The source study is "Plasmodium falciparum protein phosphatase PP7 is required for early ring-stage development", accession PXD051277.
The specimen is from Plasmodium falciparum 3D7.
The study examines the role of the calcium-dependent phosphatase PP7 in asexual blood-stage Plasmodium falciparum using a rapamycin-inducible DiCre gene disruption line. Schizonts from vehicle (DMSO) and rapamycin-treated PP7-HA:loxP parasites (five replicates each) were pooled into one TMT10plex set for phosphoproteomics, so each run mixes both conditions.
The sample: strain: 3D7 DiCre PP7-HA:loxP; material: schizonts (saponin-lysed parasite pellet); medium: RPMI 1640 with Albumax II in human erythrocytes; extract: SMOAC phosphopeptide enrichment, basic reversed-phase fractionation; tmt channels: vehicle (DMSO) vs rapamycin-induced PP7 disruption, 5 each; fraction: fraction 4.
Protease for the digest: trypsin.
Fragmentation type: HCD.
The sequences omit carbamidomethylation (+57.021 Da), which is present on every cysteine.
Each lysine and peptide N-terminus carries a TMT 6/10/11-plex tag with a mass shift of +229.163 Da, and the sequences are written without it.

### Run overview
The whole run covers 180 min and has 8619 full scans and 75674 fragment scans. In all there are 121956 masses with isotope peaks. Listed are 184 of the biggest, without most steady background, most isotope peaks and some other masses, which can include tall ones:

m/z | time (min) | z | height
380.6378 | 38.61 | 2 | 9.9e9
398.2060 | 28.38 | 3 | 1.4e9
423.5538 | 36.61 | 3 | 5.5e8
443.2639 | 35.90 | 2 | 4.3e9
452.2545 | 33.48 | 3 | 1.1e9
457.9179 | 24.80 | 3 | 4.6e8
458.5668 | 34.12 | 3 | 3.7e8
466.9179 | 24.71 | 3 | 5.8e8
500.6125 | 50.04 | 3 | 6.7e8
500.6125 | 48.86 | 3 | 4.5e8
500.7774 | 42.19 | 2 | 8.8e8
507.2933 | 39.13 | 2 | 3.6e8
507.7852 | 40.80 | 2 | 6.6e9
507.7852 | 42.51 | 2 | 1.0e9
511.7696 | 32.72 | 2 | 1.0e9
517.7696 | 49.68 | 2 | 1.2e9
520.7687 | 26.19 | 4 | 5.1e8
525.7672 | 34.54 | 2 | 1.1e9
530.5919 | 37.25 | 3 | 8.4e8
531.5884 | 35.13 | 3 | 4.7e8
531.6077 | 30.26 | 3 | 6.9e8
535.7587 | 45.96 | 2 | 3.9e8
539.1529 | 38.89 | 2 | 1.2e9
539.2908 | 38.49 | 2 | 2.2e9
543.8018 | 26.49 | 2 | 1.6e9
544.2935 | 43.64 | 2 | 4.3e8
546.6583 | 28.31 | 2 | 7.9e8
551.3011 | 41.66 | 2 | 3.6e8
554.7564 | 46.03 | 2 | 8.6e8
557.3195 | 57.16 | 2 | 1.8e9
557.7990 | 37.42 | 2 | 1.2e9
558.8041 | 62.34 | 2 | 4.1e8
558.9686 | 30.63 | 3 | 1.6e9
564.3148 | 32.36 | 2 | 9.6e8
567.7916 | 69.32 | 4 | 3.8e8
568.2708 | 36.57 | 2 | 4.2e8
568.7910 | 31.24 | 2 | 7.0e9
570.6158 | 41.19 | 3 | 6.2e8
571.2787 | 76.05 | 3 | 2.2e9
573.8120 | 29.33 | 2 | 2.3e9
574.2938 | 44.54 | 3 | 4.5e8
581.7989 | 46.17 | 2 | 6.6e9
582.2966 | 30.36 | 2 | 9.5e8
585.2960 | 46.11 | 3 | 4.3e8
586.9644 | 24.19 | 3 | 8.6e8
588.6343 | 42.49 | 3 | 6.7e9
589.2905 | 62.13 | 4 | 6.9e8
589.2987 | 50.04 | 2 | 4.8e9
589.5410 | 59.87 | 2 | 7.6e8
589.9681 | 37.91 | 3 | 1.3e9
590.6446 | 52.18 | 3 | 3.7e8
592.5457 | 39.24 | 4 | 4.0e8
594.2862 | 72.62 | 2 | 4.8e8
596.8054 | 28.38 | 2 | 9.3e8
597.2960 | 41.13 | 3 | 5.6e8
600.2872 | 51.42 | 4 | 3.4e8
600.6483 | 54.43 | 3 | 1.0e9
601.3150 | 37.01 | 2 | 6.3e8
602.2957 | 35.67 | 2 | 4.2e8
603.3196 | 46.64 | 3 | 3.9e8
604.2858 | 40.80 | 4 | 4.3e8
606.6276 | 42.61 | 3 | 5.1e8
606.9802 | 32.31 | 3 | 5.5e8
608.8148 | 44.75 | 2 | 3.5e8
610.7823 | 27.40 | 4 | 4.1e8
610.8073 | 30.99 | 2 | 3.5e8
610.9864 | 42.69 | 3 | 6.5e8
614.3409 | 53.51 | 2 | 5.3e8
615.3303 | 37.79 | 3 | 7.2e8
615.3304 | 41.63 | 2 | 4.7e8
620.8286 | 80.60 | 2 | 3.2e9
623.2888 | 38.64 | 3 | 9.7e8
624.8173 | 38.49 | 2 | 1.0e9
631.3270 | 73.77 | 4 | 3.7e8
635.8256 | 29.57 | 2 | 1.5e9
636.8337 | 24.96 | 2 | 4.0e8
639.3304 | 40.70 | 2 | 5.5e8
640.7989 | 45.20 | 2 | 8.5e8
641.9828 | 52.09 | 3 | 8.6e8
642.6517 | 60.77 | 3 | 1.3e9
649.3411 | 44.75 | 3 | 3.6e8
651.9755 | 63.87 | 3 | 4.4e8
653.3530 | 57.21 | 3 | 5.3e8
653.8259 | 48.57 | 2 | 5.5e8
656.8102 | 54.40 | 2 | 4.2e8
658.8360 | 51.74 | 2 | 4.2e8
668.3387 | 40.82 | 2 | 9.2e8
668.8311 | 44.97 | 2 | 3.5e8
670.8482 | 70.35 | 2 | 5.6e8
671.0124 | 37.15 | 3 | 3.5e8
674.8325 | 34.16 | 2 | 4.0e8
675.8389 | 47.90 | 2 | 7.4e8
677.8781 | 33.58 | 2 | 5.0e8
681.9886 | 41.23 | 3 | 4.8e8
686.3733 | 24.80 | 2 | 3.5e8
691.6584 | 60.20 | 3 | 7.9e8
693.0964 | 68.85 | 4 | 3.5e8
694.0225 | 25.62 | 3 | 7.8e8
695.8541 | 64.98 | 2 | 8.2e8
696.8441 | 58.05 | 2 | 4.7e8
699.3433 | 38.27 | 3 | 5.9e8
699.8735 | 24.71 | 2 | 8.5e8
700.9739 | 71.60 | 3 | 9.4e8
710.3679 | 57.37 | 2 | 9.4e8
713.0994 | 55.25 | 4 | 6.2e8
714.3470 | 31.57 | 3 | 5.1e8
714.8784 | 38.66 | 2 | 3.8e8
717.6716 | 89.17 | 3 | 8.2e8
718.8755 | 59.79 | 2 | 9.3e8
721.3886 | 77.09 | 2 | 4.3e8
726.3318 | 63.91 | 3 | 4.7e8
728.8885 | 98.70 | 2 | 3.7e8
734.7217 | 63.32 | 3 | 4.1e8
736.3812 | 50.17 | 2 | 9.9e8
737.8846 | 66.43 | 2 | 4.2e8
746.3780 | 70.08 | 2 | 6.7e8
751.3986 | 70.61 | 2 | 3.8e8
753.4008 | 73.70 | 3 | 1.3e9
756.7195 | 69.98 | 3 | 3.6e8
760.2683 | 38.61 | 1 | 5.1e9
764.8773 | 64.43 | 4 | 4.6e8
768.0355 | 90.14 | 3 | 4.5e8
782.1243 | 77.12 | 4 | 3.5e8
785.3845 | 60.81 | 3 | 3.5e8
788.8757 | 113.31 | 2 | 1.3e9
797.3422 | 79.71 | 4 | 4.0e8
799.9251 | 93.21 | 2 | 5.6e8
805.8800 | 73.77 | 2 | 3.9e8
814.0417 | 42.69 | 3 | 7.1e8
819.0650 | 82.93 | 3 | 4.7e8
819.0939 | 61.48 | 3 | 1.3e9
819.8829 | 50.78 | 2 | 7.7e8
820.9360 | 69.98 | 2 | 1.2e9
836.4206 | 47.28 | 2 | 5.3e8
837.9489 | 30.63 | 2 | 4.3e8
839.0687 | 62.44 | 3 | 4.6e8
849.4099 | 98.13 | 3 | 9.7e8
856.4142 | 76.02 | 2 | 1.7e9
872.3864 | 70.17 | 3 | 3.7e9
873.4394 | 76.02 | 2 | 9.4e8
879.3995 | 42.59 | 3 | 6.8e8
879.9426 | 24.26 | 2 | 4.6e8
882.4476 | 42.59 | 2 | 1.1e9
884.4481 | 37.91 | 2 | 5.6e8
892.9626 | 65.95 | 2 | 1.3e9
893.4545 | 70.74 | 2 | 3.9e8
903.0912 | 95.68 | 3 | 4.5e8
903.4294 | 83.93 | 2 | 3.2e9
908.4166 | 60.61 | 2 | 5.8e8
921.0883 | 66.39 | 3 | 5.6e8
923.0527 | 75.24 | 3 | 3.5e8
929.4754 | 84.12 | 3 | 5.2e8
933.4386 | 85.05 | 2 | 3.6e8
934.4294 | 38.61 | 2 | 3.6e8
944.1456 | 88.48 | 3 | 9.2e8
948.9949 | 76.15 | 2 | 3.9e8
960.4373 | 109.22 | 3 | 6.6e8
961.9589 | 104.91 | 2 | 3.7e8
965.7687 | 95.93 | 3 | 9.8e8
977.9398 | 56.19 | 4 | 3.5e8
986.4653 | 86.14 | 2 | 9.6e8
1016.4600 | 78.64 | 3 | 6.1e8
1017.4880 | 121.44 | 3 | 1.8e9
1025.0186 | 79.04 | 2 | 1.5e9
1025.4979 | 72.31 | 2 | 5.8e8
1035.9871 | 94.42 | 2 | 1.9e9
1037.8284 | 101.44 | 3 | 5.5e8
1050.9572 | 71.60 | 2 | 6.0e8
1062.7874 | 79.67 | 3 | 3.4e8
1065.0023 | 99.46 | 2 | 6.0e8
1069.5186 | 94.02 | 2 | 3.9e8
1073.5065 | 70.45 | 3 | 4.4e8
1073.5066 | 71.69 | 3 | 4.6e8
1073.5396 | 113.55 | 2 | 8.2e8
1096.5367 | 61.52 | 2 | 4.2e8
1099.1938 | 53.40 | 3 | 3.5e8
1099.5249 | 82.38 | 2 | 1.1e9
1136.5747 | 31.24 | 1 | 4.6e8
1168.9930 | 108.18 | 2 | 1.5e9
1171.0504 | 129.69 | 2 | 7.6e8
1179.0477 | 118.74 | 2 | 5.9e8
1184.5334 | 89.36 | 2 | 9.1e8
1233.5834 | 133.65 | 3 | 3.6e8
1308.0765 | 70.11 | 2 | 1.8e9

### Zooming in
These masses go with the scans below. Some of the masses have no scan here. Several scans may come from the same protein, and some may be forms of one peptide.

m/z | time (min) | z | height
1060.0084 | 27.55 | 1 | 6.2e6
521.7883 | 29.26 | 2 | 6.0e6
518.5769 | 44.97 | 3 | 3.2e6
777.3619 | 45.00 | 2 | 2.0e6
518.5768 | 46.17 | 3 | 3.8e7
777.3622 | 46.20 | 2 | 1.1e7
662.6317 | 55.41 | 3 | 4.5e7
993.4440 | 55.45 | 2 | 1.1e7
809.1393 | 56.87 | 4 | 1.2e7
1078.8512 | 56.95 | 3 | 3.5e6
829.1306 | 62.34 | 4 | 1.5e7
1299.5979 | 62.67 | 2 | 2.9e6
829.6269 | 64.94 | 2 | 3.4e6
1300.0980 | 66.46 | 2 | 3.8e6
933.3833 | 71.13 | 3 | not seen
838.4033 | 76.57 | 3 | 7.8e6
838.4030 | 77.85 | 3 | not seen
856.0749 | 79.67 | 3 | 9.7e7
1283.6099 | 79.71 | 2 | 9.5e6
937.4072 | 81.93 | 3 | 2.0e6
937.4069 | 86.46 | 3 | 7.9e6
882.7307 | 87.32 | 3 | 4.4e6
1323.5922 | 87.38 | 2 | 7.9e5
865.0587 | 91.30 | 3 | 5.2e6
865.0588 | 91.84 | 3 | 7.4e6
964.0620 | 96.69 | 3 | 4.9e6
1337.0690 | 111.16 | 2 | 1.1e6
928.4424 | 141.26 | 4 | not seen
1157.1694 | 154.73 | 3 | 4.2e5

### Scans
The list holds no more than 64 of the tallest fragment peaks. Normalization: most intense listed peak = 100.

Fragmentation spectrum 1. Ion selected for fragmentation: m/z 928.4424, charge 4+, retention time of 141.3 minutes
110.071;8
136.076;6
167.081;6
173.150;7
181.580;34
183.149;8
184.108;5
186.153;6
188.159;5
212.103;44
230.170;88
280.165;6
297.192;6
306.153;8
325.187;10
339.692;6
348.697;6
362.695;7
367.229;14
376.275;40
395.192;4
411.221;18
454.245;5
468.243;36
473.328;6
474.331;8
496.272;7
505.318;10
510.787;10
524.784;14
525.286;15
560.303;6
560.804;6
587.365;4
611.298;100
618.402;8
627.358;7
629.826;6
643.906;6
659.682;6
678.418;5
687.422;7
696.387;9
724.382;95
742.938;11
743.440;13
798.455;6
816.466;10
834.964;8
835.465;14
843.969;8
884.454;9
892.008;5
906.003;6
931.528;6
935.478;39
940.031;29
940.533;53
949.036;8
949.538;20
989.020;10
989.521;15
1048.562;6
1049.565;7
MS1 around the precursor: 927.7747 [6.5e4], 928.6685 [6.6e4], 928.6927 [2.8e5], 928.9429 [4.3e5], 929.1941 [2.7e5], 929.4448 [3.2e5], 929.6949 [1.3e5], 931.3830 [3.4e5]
Leading candidate: EHDIHNDINY[Phospho]KDKNNDTY[Phospho]EEK (speculative); alternatively EHDIHNDINYKDKNNDT[Phospho]Y[Phospho]EEK (speculative); alternatively EHDIHNDINY[Phospho]KDKNNDT[Phospho]YEEK (speculative)
Ions assigned, assuming the first: 611.298 b3, 724.382 b4, 230.170 tag ion, 376.275 y1, 505.318 y2, 696.387 a4, 306.153 b3²⁺, 110.071 imm H, 496.272 b2, 362.695 b4²⁺, 136.076 imm Y

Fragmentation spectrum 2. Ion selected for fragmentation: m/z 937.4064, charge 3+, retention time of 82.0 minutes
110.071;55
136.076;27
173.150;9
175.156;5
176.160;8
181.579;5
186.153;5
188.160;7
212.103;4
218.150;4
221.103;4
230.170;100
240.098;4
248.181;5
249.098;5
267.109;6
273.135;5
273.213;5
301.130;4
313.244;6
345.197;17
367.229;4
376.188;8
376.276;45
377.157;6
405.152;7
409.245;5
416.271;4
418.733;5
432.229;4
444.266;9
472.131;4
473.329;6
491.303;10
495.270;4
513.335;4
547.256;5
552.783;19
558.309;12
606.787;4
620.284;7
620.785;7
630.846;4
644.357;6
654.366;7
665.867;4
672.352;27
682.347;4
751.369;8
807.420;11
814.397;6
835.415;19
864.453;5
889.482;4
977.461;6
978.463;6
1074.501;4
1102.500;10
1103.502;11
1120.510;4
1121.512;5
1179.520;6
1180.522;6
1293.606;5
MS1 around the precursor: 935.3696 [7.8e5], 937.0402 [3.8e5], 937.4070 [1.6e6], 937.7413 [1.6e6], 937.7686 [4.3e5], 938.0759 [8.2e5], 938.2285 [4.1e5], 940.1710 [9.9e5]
Leading candidate: DVNNYSS[Phospho]EHYLSDYCYDK (tentative); alternatively DVNNYS[Phospho]SEHYLSDYCYDK (speculative); alternatively DVNNYSSEHY[Phospho]LSDYCYDK (speculative)
Ions assigned, assuming the first: 230.170 tag ion, 110.071 imm H, 376.276 y1, 672.352 b4, 136.076 imm Y, 835.415 b5, 345.197 b1, 558.309 b3, 807.420 a5, 491.303 y2, 444.266 b2, 654.366 y3, 1180.522 y7 13C, 267.109 EH internal, 1179.520 y7, 978.463 y5 13C, 977.461 y5, 644.357 a4, 814.397 y4, 249.098 EH-H2O internal, 273.135 HY-CO internal, 1121.512 b8-H3PO4 13C, 416.271 a2, 1120.510 b8-H3PO4, 301.130 HY internal

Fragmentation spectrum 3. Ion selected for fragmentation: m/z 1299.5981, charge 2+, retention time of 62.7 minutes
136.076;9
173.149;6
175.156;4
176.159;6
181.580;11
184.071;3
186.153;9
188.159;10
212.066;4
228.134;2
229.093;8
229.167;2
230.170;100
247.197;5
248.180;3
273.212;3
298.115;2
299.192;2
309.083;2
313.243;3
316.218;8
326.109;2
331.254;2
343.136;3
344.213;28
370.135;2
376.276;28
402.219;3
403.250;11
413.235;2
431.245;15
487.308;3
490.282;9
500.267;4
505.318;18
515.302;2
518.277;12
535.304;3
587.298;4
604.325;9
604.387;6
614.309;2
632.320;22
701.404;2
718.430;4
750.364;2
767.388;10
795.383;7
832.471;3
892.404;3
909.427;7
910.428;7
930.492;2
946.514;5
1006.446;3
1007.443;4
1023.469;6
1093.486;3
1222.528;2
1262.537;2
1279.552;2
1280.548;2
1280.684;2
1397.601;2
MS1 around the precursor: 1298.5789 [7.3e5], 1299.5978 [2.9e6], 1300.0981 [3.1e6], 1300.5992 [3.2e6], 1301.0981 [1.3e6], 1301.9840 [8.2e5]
Leading candidate: NSSNYNNSEGY[Phospho]INNNVEK (fair); alternatively NSSNYNNS[Phospho]EGYINNNVEK (speculative)
Ions assigned, assuming the first: 230.170 tag ion, 376.276 y1, 344.213 b1, 632.320 b4, 505.318 y2, 431.245 b2, 518.277 b3, 403.250 a2, 767.388 a5, 136.076 imm Y, 490.282 a3, 604.325 a4, 316.218 a1, 229.093 NN internal, 910.428 b6 13C, 909.427 b6, 795.383 b5, 1023.469 b7, 604.387 y3, 946.514 y6, 718.430 y4, 500.267 b3-H2O, 1007.443 b7-NH3 13C, 832.471 y5, 487.308 y2-H2O, 892.404 b6-NH3, 1006.446 b7-NH3, 343.136 NNN internal, 614.309 b4-H2O, 1222.528 b9-NH3, 413.235 b2-H2O, 701.404 y4-NH3, 228.134 IN internal

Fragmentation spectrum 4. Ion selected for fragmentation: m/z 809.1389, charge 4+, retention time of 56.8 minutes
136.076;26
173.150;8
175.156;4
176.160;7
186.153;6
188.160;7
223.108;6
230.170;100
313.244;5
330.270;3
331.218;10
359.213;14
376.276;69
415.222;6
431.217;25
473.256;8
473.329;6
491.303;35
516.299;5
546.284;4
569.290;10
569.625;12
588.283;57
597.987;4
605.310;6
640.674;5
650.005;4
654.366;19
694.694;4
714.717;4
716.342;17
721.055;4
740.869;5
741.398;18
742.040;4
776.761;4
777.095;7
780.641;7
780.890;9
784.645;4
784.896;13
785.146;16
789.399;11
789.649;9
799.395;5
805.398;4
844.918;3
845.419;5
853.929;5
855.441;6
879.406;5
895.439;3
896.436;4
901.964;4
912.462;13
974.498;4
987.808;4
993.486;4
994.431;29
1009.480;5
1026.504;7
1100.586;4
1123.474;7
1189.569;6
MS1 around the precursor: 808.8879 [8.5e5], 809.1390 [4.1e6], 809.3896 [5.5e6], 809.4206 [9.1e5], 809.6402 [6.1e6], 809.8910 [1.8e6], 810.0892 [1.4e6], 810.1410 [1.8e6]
Leading candidate: ENDQYDEKRS[Phospho]IQYNGNSYDK (firm)
Ions assigned: 230.170 tag ion, 376.276 y1, 588.283 b3, 491.303 y2, 994.431 b6, 136.076 imm Y, 654.366 y3, 741.398 y4, 716.342 b4, 785.146 precursor-H3PO4⁴⁺ 13C2, 359.213 b1, 912.462 y6, 784.896 precursor-H3PO4⁴⁺ 13C, 331.218 a1, 473.256 b2, 1026.504 y7, 1123.474 b7, 1189.569 y8, 855.441 y5, 740.869 b8²⁺, 1009.480 y7-NH3, 879.406 b5, 784.645 precursor-H3PO4⁴⁺, 546.284 b9³⁺, 896.436 y6-NH3 13C, 895.439 y6-NH3

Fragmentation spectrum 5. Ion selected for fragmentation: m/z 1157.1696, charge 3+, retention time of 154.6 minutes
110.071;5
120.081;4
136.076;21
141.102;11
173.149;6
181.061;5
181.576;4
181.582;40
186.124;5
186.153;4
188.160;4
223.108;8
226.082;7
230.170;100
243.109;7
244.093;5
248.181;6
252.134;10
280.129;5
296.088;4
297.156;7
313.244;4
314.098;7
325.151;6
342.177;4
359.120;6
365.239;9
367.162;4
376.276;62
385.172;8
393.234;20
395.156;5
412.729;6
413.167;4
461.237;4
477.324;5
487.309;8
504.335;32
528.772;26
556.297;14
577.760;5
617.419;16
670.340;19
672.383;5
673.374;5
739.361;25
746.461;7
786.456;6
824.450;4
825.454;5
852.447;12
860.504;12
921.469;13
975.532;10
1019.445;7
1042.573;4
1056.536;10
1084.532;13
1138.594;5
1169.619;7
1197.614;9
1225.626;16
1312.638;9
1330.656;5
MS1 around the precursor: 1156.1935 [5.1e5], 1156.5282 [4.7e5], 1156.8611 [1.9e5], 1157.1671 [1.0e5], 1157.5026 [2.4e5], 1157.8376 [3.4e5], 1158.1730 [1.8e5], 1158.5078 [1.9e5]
Leading candidate: YYNS[Phospho]IS[Phospho]YIDES[Phospho]VQNVSYDNEIQK (tentative); alternatively YYNS[Phospho]IS[Phospho]Y[Phospho]IDESVQNVSYDNEIQK (speculative); alternatively YYNS[Phospho]ISY[Phospho]IDES[Phospho]VQNVSYDNEIQK (speculative)
Ions assigned, assuming the first: 230.170 tag ion, 376.276 y1, 504.335 y2, 739.361 b4-H3PO4, 136.076 imm Y, 393.234 b1, 670.340 b3, 617.419 y3, 1225.626 y8, 556.297 b2, 860.504 y5, 852.447 b5-H3PO4, 975.532 y6, 365.239 a1, 487.309 y2-NH3, 1019.445 b6-H3PO4, 243.109 QN internal, 746.461 y4, 226.082 NE-H2O internal, 359.120 DNE internal, 1138.594 y7, 244.093 NE internal, 342.177 VQN internal

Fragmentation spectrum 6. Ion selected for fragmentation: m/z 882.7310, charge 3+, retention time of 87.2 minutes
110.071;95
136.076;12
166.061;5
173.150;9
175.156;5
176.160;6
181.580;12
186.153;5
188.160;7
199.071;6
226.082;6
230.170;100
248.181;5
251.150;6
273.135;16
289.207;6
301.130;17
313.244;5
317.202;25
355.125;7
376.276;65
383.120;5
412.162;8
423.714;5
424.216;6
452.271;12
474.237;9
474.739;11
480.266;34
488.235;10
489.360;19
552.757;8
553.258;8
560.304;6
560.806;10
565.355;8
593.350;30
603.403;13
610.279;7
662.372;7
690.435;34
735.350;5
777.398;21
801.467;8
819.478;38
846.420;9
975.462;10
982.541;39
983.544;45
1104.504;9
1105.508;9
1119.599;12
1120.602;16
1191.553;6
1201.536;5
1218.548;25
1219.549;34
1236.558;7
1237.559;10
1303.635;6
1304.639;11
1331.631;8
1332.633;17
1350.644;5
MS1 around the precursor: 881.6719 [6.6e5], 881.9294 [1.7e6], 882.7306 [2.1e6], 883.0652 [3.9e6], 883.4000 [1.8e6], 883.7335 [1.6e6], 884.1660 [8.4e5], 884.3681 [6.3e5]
Leading candidate: SYIS[Phospho]DS[Phospho]EENIHYESNIK (firm)
Ions assigned: 230.170 tag ion, 110.071 imm H, 376.276 y1, 983.544 y6 13C, 982.541 y6, 819.478 y5, 480.266 b2, 690.435 y4, 593.350 b3, 317.202 b1, 777.398 b5-H3PO4, 489.360 y2, 301.130 HY internal, 273.135 HY-CO internal, 1120.602 y7 13C, 603.403 y3, 136.076 imm Y, 452.271 a2, 1119.599 y7, 801.467 y5-H2O, 565.355 a3, 662.372 b4-H3PO4, 251.150 IH internal, 560.304 y7²⁺, 289.207 a1

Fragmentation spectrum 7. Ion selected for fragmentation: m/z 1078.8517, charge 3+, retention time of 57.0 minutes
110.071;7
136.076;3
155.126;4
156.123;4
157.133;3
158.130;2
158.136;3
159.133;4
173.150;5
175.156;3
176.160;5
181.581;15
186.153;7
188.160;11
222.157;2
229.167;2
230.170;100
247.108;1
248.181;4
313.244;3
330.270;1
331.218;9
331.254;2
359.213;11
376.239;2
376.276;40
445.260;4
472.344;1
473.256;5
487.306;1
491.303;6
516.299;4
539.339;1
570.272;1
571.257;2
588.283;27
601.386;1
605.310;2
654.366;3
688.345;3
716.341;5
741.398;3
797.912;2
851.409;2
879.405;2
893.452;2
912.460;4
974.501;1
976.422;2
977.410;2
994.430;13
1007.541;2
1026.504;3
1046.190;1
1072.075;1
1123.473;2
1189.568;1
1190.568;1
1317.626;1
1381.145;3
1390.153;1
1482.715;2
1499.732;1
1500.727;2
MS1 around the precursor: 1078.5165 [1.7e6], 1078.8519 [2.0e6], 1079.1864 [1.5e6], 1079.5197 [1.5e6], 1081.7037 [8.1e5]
Leading candidate: ENDQYDEKRS[Phospho]IQYNGNSYDK as its M+1 isotope (good)
Ions assigned: 230.170 tag ion, 376.276 y1, 588.283 b3, 994.430 b6, 359.213 b1, 331.218 a1, 491.303 y2, 716.341 b4, 473.256 b2, 445.260 a2, 912.460 y6, 741.398 y4, 654.366 y3, 136.076 imm Y, 688.345 a4, 1026.504 y7, 1381.145 y18²⁺, 571.257 b3-NH3, 1500.727 y11-H3PO4 13C, 879.405 b5, 1123.473 b7, 851.409 a5, 977.410 b6-NH3, 976.422 b6-H2O, 487.306 EK internal, 1190.568 y8 13C, 1189.568 y8, 1499.732 y11-H3PO4, 570.272 b3-H2O, 1317.626 y9

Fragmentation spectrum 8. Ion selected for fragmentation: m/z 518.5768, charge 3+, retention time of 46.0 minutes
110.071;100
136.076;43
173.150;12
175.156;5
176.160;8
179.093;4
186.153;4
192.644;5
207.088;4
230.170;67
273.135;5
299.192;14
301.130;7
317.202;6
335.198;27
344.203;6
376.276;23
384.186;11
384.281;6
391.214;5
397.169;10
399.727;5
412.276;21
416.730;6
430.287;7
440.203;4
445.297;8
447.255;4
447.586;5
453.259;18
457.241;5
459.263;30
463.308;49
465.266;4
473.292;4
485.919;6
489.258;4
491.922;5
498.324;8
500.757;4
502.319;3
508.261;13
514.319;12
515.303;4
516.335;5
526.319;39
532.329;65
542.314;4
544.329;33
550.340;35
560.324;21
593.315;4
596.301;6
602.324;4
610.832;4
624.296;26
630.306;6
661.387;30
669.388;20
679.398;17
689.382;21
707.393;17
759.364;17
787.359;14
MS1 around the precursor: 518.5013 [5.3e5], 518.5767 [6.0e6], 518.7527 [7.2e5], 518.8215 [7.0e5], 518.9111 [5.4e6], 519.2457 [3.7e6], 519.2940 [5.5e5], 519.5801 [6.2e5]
Leading candidate: S[Phospho]LNYHS[Phospho]SK (good); alternatively S[Phospho]LNYHSS[Phospho]K (speculative)
Ions assigned, assuming the first: 110.071 imm H, 230.170 tag ion, 532.329 y3-H3PO4, 463.308 y2, 136.076 imm Y, 526.319 b3-H3PO4, 335.198 y4-H3PO4²⁺, 624.296 b3, 376.276 y1, 689.382 b4-H3PO4, 412.276 b2-H3PO4, 669.388 y4-H3PO4, 759.364 a4, 787.359 b4, 384.186 y4²⁺, 397.169 b1, 445.297 y2-H2O, 301.130 YH internal, 630.306 y3, 416.730 y5-H3PO4²⁺, 596.301 a3, 485.919 precursor-H3PO4³⁺, 273.135 YH-CO internal

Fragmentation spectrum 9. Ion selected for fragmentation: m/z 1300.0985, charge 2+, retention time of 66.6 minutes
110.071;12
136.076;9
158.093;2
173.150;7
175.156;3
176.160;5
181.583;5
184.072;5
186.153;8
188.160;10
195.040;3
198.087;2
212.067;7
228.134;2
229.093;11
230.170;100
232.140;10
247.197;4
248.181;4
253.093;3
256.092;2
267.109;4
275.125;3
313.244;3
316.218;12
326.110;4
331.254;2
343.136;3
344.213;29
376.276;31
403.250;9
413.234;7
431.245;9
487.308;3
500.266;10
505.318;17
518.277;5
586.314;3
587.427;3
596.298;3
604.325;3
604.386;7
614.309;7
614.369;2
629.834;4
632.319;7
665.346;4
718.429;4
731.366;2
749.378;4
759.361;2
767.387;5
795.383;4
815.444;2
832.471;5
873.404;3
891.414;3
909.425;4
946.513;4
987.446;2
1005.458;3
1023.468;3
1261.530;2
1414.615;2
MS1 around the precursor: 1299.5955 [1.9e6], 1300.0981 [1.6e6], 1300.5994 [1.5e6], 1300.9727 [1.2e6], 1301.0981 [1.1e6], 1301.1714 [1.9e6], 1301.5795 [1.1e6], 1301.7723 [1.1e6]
Leading candidate: NSSNYNNS[Phospho]EGYINNNVEK as its M+1 isotope (fair); alternatively NSSNYNNSEGY[Phospho]INNNVEK as its M+1 isotope (speculative)
Ions assigned, assuming the first: 230.170 tag ion, 376.276 y1, 344.213 b1, 505.318 y2, 316.218 a1, 229.093 NN internal, 500.266 b3-H2O, 431.245 b2, 403.250 a2, 136.076 imm Y, 413.234 b2-H2O, 604.386 y3, 614.309 b4-H2O, 632.319 b4, 767.387 a5, 832.471 y5, 518.277 b3, 718.429 y4, 795.383 b5, 909.425 b6, 946.513 y6, 487.308 y2-H2O, 891.414 b6-H2O, 604.325 a4, 1023.468 b7, 1005.458 b7-H2O, 343.136 NNN internal, 815.444 y5-NH3, 228.134 IN internal

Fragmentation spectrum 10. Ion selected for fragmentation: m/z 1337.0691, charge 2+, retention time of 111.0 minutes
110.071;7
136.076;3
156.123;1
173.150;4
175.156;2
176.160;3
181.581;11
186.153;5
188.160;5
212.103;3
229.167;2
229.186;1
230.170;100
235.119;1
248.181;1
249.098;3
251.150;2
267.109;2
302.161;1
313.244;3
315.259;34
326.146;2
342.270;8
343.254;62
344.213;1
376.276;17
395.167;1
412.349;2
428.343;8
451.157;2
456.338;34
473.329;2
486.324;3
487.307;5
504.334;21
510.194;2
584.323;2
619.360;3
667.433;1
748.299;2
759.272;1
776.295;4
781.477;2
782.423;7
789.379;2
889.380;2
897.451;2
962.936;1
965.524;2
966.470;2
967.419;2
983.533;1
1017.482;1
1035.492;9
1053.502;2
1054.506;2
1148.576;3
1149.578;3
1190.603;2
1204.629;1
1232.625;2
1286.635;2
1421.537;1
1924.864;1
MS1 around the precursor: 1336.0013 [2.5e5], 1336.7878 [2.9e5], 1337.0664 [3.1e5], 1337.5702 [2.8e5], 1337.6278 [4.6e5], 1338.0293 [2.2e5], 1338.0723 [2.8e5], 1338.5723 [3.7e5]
Leading candidate: no confident match

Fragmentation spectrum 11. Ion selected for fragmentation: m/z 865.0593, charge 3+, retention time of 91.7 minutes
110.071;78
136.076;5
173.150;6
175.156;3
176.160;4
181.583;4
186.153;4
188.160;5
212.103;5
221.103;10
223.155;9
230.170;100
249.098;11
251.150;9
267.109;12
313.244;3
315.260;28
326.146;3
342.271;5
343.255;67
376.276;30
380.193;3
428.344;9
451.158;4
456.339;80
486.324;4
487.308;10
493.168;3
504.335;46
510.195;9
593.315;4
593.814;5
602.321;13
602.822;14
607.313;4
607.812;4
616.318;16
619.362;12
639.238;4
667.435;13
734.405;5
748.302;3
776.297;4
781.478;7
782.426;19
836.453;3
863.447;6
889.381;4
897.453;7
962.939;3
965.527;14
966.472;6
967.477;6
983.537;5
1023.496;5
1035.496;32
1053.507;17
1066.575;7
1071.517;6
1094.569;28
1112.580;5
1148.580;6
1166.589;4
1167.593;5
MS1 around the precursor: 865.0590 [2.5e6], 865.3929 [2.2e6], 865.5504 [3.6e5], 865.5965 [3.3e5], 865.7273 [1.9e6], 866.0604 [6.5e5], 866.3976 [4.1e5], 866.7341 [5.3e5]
Leading candidate: IIPNNS[Phospho]DEHLSS[Phospho]DYDQK (fair); alternatively IIPNNS[Phospho]DEHLS[Phospho]SDYDQK (speculative)
Ions assigned, assuming the first: 230.170 tag ion, 456.339 b2, 110.071 imm H, 343.255 b1, 504.335 y2, 376.276 y1, 315.260 a1, 1094.569 b8-H3PO4, 782.426 y4, 1053.507 y7-H3PO4, 616.318 b9-H3PO4²⁺, 965.527 b7-H3PO4, 667.435 b4, 619.362 y3, 267.109 EH internal, 249.098 EH-H2O internal, 487.308 y2-NH3, 428.344 a2, 223.155 HL-CO internal, 251.150 HL internal, 781.478 b5, 897.453 y5, 967.477 y6-H3PO4 13C, 966.472 y6-H3PO4, 136.076 imm Y, 1167.593 y8-H3PO4 13C, 212.103 PN internal, 1166.589 y8-H3PO4, 486.324 y2-H2O, 380.193 EHL internal, 326.146 PNN internal

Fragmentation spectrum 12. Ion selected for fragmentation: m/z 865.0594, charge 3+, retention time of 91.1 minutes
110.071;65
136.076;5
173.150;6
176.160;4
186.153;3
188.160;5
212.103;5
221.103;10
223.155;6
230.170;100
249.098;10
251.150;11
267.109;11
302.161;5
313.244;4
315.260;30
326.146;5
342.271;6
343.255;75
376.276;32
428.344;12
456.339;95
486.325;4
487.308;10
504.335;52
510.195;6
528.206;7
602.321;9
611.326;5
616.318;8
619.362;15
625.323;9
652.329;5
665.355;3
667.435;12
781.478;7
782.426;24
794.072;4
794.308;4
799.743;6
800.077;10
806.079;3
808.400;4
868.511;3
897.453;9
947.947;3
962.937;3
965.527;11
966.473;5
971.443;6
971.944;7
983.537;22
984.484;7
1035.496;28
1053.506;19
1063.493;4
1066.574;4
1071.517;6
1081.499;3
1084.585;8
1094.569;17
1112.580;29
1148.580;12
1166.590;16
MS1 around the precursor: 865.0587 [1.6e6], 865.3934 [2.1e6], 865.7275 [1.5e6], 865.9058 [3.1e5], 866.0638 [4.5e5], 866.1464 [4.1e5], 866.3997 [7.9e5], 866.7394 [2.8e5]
Leading candidate: IIPNNS[Phospho]DEHLS[Phospho]SDYDQK (fair); alternatively IIPNNS[Phospho]DEHLSS[Phospho]DYDQK (speculative)
Ions assigned, assuming the first: 230.170 tag ion, 456.339 b2, 343.255 b1, 110.071 imm H, 504.335 y2, 376.276 y1, 315.260 a1, 782.426 y4, 1053.506 y7-H3PO4, 1094.569 b8-H3PO4, 1166.590 y8-H3PO4, 619.362 y3, 667.435 b4, 428.344 a2, 965.527 b7-H3PO4, 251.150 HL internal, 267.109 EH internal, 487.308 y2-NH3, 249.098 EH-H2O internal, 897.453 y5, 616.318 b9-H3PO4²⁺, 781.478 b5, 984.484 y6, 223.155 HL-CO internal, 212.103 PN internal, 652.329 y9-H3PO4²⁺, 136.076 imm Y, 966.473 y6-H2O, 326.146 PNN internal, 486.325 y2-H2O

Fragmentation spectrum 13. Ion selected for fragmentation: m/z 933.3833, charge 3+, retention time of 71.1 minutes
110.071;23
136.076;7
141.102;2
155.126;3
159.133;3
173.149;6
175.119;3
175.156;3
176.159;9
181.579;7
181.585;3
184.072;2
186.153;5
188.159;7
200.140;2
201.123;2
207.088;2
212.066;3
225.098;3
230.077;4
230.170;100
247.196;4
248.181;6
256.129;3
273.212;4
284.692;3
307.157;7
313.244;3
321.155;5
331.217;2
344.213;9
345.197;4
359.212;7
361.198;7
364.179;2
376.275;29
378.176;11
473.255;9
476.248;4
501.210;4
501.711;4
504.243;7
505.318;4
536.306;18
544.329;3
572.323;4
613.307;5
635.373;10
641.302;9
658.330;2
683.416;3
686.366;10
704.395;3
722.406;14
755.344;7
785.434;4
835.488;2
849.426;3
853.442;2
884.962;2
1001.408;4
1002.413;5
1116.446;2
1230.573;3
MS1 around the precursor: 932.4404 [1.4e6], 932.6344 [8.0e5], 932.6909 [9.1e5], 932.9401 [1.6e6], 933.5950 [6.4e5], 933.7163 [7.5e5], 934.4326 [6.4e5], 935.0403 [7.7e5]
Leading candidate: NCHNMDNGT[Phospho]DS[Phospho]VDNLSVCK (firm)
Ions assigned: 230.170 tag ion, 376.275 y1, 110.071 imm H, 536.306 y2, 722.406 y4, 378.176 b4²⁺, 635.373 y3, 344.213 b1, 641.302 b3, 504.243 b2, 755.344 b4, 321.155 b3²⁺, 613.307 a3, 1002.413 b6 13C, 476.248 a2, 1001.408 b6, 501.711 b6²⁺ 13C, 501.210 b6²⁺, 704.395 y4-H2O, 835.488 y5

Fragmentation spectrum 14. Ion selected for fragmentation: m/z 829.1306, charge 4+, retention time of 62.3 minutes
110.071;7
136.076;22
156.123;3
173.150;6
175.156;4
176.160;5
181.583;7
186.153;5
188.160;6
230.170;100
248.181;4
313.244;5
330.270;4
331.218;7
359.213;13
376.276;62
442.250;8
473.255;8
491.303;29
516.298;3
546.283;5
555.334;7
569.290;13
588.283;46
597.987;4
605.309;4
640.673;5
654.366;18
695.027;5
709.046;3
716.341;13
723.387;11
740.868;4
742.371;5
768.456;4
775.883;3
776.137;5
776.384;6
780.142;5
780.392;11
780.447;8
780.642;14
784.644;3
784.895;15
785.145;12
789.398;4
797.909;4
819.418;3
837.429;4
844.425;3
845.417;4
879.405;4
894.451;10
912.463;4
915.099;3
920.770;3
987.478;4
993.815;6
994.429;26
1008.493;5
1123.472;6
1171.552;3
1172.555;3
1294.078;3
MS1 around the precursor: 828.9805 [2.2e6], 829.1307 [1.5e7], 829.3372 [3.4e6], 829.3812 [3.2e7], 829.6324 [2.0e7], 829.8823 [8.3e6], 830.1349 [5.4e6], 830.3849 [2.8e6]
Against scan 4, the neutral mass is about 79.97 Da heavier. Shared peaks include that scan's b5, b6, b7, b8²⁺, b9³⁺, y1, y2 and y3.
Leading candidate: ENDQYDEKRS[Phospho]IQYNGNS[Phospho]YDK (good); alternatively ENDQYDEKRSIQY[Phospho]NGNS[Phospho]YDK (speculative)
Ions assigned, assuming the first: 230.170 tag ion, 376.276 y1, 588.283 b3, 491.303 y2, 994.429 b6, 136.076 imm Y, 654.366 y3, 716.341 b4, 359.213 b1, 723.387 y4-H3PO4, 894.451 y6-H3PO4, 473.255 b2, 331.218 a1, 1123.472 b7, 1008.493 y7-H3PO4, 546.283 b9³⁺, 879.405 b5, 837.429 y5-H3PO4, 740.868 b8²⁺, 1172.555 y8-H3PO4 13C, 1171.552 y8-H3PO4

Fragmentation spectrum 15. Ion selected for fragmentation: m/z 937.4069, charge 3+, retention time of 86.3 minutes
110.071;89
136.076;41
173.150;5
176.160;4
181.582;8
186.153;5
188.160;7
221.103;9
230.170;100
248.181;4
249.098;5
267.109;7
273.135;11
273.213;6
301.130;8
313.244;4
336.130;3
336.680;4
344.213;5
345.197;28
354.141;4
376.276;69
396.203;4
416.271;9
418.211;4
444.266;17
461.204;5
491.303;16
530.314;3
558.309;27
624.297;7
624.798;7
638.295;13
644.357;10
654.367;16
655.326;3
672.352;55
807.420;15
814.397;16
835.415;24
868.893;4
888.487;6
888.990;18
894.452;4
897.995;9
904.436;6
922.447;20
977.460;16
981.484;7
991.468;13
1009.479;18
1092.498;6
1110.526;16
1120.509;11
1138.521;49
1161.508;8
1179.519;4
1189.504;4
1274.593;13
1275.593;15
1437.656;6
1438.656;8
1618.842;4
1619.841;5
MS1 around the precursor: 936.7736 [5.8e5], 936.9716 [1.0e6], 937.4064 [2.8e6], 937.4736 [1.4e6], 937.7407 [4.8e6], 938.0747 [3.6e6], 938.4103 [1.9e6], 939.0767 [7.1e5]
Leading candidate: DVNNYSSEHYLS[Phospho]DYCYDK (firm)
Ions assigned: 230.170 tag ion, 110.071 imm H, 376.276 y1, 672.352 b4, 1138.521 b8, 136.076 imm Y, 345.197 b1, 558.309 b3, 835.415 b5, 922.447 b6, 1009.479 b7, 444.266 b2, 491.303 y2, 977.460 y5, 1110.526 a8, 814.397 y4, 654.367 y3, 1275.593 b9, 807.420 a5, 638.295 b9²⁺, 991.468 b7-H2O, 1274.593 y8-H3PO4, 1120.509 b8-H2O, 273.135 HY-CO internal, 644.357 a4, 416.271 a2, 301.130 HY internal, 1438.656 b10, 1161.508 y7-H3PO4, 267.109 EH internal, 981.484 a7, 904.436 b6-H2O, 1437.656 y9-H3PO4, 1092.498 y6, 249.098 EH-H2O internal, 894.452 a6, 354.141 SEH internal, 336.130 SEH-H2O internal, 530.314 a3, 655.326 b4-NH3

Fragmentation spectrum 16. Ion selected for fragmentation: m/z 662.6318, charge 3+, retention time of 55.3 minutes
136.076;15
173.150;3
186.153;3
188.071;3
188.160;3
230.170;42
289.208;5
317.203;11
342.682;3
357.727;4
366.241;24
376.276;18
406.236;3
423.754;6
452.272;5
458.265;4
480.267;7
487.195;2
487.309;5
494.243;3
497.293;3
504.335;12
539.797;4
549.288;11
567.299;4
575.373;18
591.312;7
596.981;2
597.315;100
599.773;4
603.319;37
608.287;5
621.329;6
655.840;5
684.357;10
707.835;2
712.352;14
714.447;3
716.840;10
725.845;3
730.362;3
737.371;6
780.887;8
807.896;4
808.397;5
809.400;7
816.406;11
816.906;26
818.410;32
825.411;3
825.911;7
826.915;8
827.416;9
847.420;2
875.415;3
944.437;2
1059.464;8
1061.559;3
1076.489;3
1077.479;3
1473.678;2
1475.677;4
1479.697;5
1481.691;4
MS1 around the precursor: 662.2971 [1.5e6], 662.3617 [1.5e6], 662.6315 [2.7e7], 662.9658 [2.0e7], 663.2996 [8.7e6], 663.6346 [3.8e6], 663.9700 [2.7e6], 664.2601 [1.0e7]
Leading candidate: SYS[Phospho]YYS[Phospho]DRAQK (firm)
Ions assigned: 230.170 tag ion, 366.241 y4²⁺, 376.276 y1, 575.373 y3, 136.076 imm Y, 712.352 b4-H3PO4, 504.335 y2, 549.288 b3-H3PO4, 317.203 b1, 480.267 b2, 423.754 y5²⁺, 621.329 y8-H3PO4²⁺, 487.309 y2-NH3, 452.272 a2, 289.208 a1, 458.265 y6-H3PO4²⁺, 539.797 y7-H3PO4²⁺, 357.727 y4-NH3²⁺, 875.415 b5-H3PO4, 714.447 y4-NH3

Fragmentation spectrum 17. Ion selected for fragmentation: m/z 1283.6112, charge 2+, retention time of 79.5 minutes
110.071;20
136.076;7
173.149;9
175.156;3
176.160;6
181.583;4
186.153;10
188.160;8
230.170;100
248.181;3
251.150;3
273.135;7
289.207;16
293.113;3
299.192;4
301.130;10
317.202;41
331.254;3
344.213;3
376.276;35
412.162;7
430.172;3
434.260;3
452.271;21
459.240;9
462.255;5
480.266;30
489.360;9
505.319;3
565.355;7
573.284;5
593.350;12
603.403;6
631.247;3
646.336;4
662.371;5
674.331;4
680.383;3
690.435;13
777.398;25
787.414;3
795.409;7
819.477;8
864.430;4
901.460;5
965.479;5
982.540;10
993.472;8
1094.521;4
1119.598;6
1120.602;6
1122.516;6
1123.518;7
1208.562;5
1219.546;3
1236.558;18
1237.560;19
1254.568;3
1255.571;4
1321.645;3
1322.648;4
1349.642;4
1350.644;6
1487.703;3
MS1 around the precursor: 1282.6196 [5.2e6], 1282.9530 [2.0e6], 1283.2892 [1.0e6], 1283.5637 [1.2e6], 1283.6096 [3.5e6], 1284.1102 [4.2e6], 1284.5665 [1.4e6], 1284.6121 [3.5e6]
Relative to scan 6, the neutral mass is about 79.96 Da lighter. Recurring here: that scan's b3, y1, y2, y3, y4, y5, y6 and y7.
Leading candidate: SYISDS[Phospho]EENIHYESNIK (firm)
Ions assigned: 230.170 tag ion, 317.202 b1, 376.276 y1, 480.266 b2, 777.398 b5-H2O, 452.271 a2, 110.071 imm H, 1237.560 b9-H3PO4 13C, 1236.558 b9-H3PO4, 289.207 a1, 690.435 y4, 593.350 b3, 301.130 HY internal, 982.540 y6, 489.360 y2, 819.477 y5, 993.472 b7-H3PO4, 795.409 b5, 565.355 a3, 1123.518 b8-H3PO4 13C, 412.162 HYE-H2O internal, 273.135 HY-CO internal, 136.076 imm Y, 1122.516 b8-H3PO4, 1120.602 y7 13C, 1350.644 b10-H3PO4 13C, 1119.598 y7, 603.403 y3, 662.371 b4-H2O, 462.255 b2-H2O, 864.430 b6-H3PO4, 1349.642 b10-H3PO4, 293.113 YE internal, 680.383 b4, 251.150 IH internal, 430.172 HYE internal

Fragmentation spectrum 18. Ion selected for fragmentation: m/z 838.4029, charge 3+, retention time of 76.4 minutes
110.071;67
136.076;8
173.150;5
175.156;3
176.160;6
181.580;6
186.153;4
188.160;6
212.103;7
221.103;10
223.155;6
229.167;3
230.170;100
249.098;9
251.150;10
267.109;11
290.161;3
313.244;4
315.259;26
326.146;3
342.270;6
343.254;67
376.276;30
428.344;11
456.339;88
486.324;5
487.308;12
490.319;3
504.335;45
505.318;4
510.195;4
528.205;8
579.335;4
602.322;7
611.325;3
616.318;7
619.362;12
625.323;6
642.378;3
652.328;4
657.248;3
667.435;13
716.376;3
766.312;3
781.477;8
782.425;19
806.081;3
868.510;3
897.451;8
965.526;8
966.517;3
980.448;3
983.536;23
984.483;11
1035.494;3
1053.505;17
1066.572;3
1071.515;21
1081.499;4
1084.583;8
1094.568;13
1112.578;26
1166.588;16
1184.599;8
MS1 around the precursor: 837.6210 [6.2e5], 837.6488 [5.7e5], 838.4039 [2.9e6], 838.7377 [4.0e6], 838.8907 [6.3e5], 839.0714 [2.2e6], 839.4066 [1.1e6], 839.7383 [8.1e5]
Leading candidate: IIPNNSDEHLS[Phospho]SDYDQK (firm)
Ions assigned: 230.170 tag ion, 456.339 b2, 110.071 imm H, 343.254 b1, 504.335 y2, 376.276 y1, 1112.578 b8, 315.259 a1, 983.536 b7, 782.425 y4, 1053.505 y7-H3PO4, 1166.588 y8-H3PO4, 1094.568 b8-H2O, 667.435 b4, 619.362 y3, 487.308 y2-NH3, 267.109 EH internal, 984.483 y6, 428.344 a2, 251.150 HL internal, 249.098 EH-H2O internal, 965.526 b7-H2O, 136.076 imm Y, 528.205 PNNSD internal, 897.451 y5, 781.477 b5, 1084.583 a8, 616.318 b9-H2O²⁺, 212.103 PN internal, 625.323 b9²⁺, 223.155 HL-CO internal, 486.324 y2-H2O, 652.328 y9-H3PO4²⁺, 966.517 b7-NH3, 980.448 y15-H3PO4²⁺, 326.146 PNN internal, 868.510 b6, 716.376 b11-H3PO4²⁺, 657.248 PNNSDE internal

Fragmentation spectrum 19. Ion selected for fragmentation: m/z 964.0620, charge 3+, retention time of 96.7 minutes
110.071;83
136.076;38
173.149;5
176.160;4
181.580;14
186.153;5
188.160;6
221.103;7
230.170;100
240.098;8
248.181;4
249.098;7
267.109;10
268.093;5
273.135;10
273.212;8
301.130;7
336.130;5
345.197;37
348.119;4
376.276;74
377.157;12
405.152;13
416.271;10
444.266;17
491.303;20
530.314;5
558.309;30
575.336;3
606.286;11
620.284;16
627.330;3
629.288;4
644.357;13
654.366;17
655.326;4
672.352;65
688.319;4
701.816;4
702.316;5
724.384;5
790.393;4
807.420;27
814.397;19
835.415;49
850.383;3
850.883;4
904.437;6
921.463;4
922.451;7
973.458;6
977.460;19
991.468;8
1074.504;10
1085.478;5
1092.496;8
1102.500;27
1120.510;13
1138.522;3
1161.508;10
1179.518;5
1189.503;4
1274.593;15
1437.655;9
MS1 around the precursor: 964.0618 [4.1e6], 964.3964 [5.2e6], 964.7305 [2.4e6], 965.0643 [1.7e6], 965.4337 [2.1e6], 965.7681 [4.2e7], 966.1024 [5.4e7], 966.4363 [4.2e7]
Relative to scan 15, the neutral mass is about 79.97 Da heavier. Shared peaks include scan 15's b5, b6, y1, y2, y3, y4, y5 and y6.
Leading candidate: DVNNYSS[Phospho]EHYLS[Phospho]DYCYDK (good); alternatively DVNNYS[Phospho]SEHYLS[Phospho]DYCYDK (speculative)
Ions assigned, assuming the first: 230.170 tag ion, 110.071 imm H, 376.276 y1, 672.352 b4, 835.415 b5, 136.076 imm Y, 345.197 b1, 558.309 b3, 807.420 a5, 491.303 y2, 814.397 y4, 977.460 y5, 444.266 b2, 654.366 y3, 1274.593 y8-H3PO4, 1120.510 b8-H3PO4, 644.357 a4, 273.135 HY-CO internal, 267.109 EH internal, 416.271 a2, 1161.508 y7-H3PO4, 1437.655 y9-H3PO4, 991.468 b7-H3PO4, 1092.496 y6, 922.451 b6, 249.098 EH-H2O internal, 301.130 HY internal, 904.437 b6-H2O, 530.314 a3, 629.288 b9-H3PO4²⁺, 655.326 b4-NH3

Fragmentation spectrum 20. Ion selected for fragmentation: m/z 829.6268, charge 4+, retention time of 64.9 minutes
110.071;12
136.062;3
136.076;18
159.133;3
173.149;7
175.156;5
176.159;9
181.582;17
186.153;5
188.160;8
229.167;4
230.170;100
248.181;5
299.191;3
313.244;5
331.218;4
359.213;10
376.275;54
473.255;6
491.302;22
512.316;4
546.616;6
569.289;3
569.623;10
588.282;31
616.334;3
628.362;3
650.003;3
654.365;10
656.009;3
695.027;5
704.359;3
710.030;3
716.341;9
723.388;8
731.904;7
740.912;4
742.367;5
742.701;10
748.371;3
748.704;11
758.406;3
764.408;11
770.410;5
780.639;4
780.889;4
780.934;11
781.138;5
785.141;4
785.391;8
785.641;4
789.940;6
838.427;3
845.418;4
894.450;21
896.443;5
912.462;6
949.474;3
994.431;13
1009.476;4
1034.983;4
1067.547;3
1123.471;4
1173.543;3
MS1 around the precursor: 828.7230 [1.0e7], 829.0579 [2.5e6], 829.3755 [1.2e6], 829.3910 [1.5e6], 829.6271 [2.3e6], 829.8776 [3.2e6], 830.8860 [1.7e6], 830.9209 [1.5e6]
Leading candidate: ENDQYDEKRS[Phospho]IQY[Phospho]N[Deamidated]GNSYDK as its M+1 isotope (fair)
Ions assigned: 230.170 tag ion, 376.275 y1, 588.282 b3, 491.302 y2, 894.450 y6-H2O, 136.076 imm Y, 994.431 b6, 654.365 y3, 359.213 b1, 716.341 b4, 723.388 y4-H2O, 912.462 y6, 473.255 b2, 1009.476 y7-H2O, 331.218 a1, 1123.471 b7

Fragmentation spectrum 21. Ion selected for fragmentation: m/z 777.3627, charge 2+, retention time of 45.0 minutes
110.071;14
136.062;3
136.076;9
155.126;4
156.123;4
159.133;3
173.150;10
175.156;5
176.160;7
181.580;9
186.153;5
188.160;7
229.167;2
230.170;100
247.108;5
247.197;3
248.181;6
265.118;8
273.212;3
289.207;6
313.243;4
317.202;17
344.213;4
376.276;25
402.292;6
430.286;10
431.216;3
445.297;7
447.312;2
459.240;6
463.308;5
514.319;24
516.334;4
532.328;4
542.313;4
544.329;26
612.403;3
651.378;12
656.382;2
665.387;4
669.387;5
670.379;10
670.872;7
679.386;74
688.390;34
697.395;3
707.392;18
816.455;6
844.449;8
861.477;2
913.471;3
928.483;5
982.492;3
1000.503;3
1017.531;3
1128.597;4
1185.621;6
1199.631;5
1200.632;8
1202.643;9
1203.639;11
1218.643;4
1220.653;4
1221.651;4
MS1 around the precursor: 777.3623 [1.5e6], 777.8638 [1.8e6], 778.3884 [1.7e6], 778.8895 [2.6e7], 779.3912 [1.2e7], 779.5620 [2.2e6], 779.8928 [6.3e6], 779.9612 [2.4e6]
Leading candidate: SLNYHS[Phospho]S[Phospho]K (good); alternatively SLNY[Phospho]HS[Phospho]SK (speculative)
Ions assigned, assuming the first: 230.170 tag ion, 544.329 b3, 376.276 y1, 707.392 b4, 317.202 b1, 110.071 imm H, 430.286 b2, 136.076 imm Y, 844.449 b5, 445.297 y2-H3PO4, 402.292 a2, 816.455 a5, 289.207 a1, 516.334 a3, 913.471 b6-H3PO4

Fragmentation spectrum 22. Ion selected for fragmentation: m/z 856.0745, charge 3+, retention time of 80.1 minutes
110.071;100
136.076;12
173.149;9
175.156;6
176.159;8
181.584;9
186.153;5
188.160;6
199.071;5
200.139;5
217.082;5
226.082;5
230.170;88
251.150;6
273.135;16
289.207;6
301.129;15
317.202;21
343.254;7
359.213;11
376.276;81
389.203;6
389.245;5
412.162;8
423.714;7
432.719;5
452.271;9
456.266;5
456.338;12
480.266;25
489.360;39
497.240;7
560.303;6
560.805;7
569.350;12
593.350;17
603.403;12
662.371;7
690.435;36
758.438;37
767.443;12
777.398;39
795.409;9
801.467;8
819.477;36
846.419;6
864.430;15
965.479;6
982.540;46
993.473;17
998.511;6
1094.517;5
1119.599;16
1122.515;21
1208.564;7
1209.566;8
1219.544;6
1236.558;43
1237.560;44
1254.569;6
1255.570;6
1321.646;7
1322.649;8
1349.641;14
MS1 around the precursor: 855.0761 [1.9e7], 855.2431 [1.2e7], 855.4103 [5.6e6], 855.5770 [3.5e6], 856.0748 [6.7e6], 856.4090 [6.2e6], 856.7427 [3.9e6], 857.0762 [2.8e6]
Same neutral mass as scan 17, at another charge. A modification may sit on another residue here, which would move the fragments between the two sites. Shared peaks include scan 17's b3, y1, y2, y3, y4, y5, y6 and y7.
Leading candidate: SYIS[Phospho]DSEENIHYESNIK (tentative); alternatively SYISDS[Phospho]EENIHYESNIK (speculative)
Ions assigned, assuming the first: 110.071 imm H, 230.170 tag ion, 376.276 y1, 982.540 y6, 1237.560 b9-H3PO4 13C, 1236.558 b9-H3PO4, 489.360 y2, 777.398 b5-H3PO4, 819.477 y5, 690.435 y4, 480.266 b2, 317.202 b1, 1122.515 b8-H3PO4, 993.473 b7-H3PO4, 593.350 b3, 1119.599 y7, 273.135 HY-CO internal, 864.430 b6-H3PO4, 301.129 HY internal, 1349.641 b10-H3PO4, 603.403 y3, 136.076 imm Y, 452.271 a2, 801.467 y5-H2O, 560.805 y7²⁺ 13C, 662.371 b4-H3PO4, 289.207 a1, 560.303 y7²⁺, 251.150 IH internal, 846.419 y12²⁺, 199.071 SE-H2O internal, 217.082 SE internal

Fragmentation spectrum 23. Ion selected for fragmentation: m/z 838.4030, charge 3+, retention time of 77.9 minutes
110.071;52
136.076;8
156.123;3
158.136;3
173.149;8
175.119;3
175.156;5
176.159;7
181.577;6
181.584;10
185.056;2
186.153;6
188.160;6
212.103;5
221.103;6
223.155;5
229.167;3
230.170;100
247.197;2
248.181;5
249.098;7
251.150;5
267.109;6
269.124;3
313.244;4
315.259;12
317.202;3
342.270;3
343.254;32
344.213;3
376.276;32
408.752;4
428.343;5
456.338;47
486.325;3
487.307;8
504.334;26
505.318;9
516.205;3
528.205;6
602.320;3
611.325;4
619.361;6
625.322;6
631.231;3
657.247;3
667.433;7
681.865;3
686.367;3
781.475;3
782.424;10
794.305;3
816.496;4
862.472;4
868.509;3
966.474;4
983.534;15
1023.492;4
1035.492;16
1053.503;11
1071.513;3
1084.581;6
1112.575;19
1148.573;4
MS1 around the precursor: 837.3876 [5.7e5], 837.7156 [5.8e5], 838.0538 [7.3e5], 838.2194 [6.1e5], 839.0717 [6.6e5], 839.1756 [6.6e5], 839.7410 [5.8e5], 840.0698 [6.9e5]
Same precursor as scan 18. A modification may sit on another residue here, which would move the fragments between the two sites. Shared peaks include scan 18's b6, b7, b8, b9²⁺, y1, y2, y3 and y4.
Leading candidate: IIPNNSDEHLSS[Phospho]DYDQK (fair); alternatively IIPNNSDEHLS[Phospho]SDYDQK (speculative)
Ions assigned, assuming the first: 230.170 tag ion, 110.071 imm H, 456.338 b2, 343.254 b1, 376.276 y1, 504.334 y2, 1112.575 b8, 983.534 b7, 315.259 a1, 1053.503 y7-H3PO4, 782.424 y4, 136.076 imm Y, 487.307 y2-NH3, 667.433 b4, 249.098 EH-H2O internal, 528.205 PNNSD internal, 619.361 y3, 625.322 b9²⁺, 1084.581 a8, 267.109 EH internal, 212.103 PN internal, 251.150 HL internal, 223.155 HL-CO internal, 428.343 a2, 966.474 y6-H3PO4, 868.509 b6, 486.325 y2-H2O, 781.475 b5, 681.865 b10²⁺, 657.247 PNNSDE internal

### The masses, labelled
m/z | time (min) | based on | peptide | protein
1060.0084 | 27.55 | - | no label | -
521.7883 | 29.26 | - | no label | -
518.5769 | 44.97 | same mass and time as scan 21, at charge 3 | SLNYHS[Phospho]S[Phospho]K (site uncertain) | Basal complex protein BCP1 (Q8ILA2)
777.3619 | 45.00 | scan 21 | SLNYHS[Phospho]S[Phospho]K (site uncertain) | Basal complex protein BCP1 (Q8ILA2)
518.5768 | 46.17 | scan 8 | S[Phospho]LNYHS[Phospho]SK (site uncertain) | Basal complex protein BCP1 (Q8ILA2)
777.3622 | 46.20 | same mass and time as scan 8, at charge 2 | S[Phospho]LNYHS[Phospho]SK (site uncertain) | Basal complex protein BCP1 (Q8ILA2)
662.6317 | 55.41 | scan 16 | SYS[Phospho]YYS[Phospho]DRAQK | Basal complex protein BCP1 (Q8ILA2)
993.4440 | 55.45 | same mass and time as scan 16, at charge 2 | SYS[Phospho]YYS[Phospho]DRAQK | Basal complex protein BCP1 (Q8ILA2)
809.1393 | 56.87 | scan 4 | ENDQYDEKRS[Phospho]IQYNGNSYDK | Basal complex protein BCP1 (Q8ILA2)
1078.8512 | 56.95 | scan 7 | ENDQYDEKRS[Phospho]IQYNGNSYDK as its M+1 isotope | Basal complex protein BCP1 (Q8ILA2)
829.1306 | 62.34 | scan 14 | ENDQYDEKRS[Phospho]IQYNGNS[Phospho]YDK (site uncertain) | Basal complex protein BCP1 (Q8ILA2)
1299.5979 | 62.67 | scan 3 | NSSNYNNSEGY[Phospho]INNNVEK (site uncertain) | Basal complex protein BCP1 (Q8ILA2)
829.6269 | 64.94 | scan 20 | ENDQYDEKRS[Phospho]IQY[Phospho]N[Deamidated]GNSYDK as its M+1 isotope (uncertain) | Basal complex protein BCP1 (Q8ILA2), if the peptide is right
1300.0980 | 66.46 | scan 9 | NSSNYNNS[Phospho]EGYINNNVEK as its M+1 isotope (site uncertain) | Basal complex protein BCP1 (Q8ILA2)
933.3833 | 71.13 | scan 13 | NCHNMDNGT[Phospho]DS[Phospho]VDNLSVCK | Basal complex protein BCP1 (Q8ILA2)
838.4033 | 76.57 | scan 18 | IIPNNSDEHLS[Phospho]SDYDQK | Basal complex protein BCP1 (Q8ILA2)
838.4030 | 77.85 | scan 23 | IIPNNSDEHLSS[Phospho]DYDQK (site uncertain) | Basal complex protein BCP1 (Q8ILA2)
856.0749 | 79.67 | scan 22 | SYIS[Phospho]DSEENIHYESNIK (site uncertain) | Basal complex protein BCP1 (Q8ILA2)
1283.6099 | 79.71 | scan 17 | SYISDS[Phospho]EENIHYESNIK | Basal complex protein BCP1 (Q8ILA2)
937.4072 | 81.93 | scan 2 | DVNNYSS[Phospho]EHYLSDYCYDK (site uncertain) | Basal complex protein BCP1 (Q8ILA2)
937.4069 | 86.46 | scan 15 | DVNNYSSEHYLS[Phospho]DYCYDK | Basal complex protein BCP1 (Q8ILA2)
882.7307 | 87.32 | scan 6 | SYIS[Phospho]DS[Phospho]EENIHYESNIK | Basal complex protein BCP1 (Q8ILA2)
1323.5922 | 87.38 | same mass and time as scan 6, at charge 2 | SYIS[Phospho]DS[Phospho]EENIHYESNIK | Basal complex protein BCP1 (Q8ILA2)
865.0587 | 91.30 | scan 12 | IIPNNS[Phospho]DEHLS[Phospho]SDYDQK (site uncertain) | Basal complex protein BCP1 (Q8ILA2)
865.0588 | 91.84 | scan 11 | IIPNNS[Phospho]DEHLSS[Phospho]DYDQK (site uncertain) | Basal complex protein BCP1 (Q8ILA2)
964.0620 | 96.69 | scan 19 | DVNNYSS[Phospho]EHYLS[Phospho]DYCYDK (site uncertain) | Basal complex protein BCP1 (Q8ILA2)
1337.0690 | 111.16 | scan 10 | no label | -
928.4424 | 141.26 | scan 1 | EHDIHNDINY[Phospho]KDKNNDTY[Phospho]EEK (only a guess) | Basal complex protein BCP1 (Q8ILA2), if the peptide is right
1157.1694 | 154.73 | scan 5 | YYNS[Phospho]IS[Phospho]YIDES[Phospho]VQNVSYDNEIQK (site uncertain) | Basal complex protein BCP1 (Q8ILA2)

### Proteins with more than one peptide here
- Scans 2, 3, 4, 5, 6, 7, 8, 9, 11, 12, 13, 14, 15, 16, 17, 18, 19, 21, 22 and 23: 9 peptides of Basal complex protein BCP1 (PF3D7_1436200, Q8ILA2). These scans cover residues 584-602, 632-654 and 788-896 of its 2269 residues. Scans 1 and 20 may belong here too.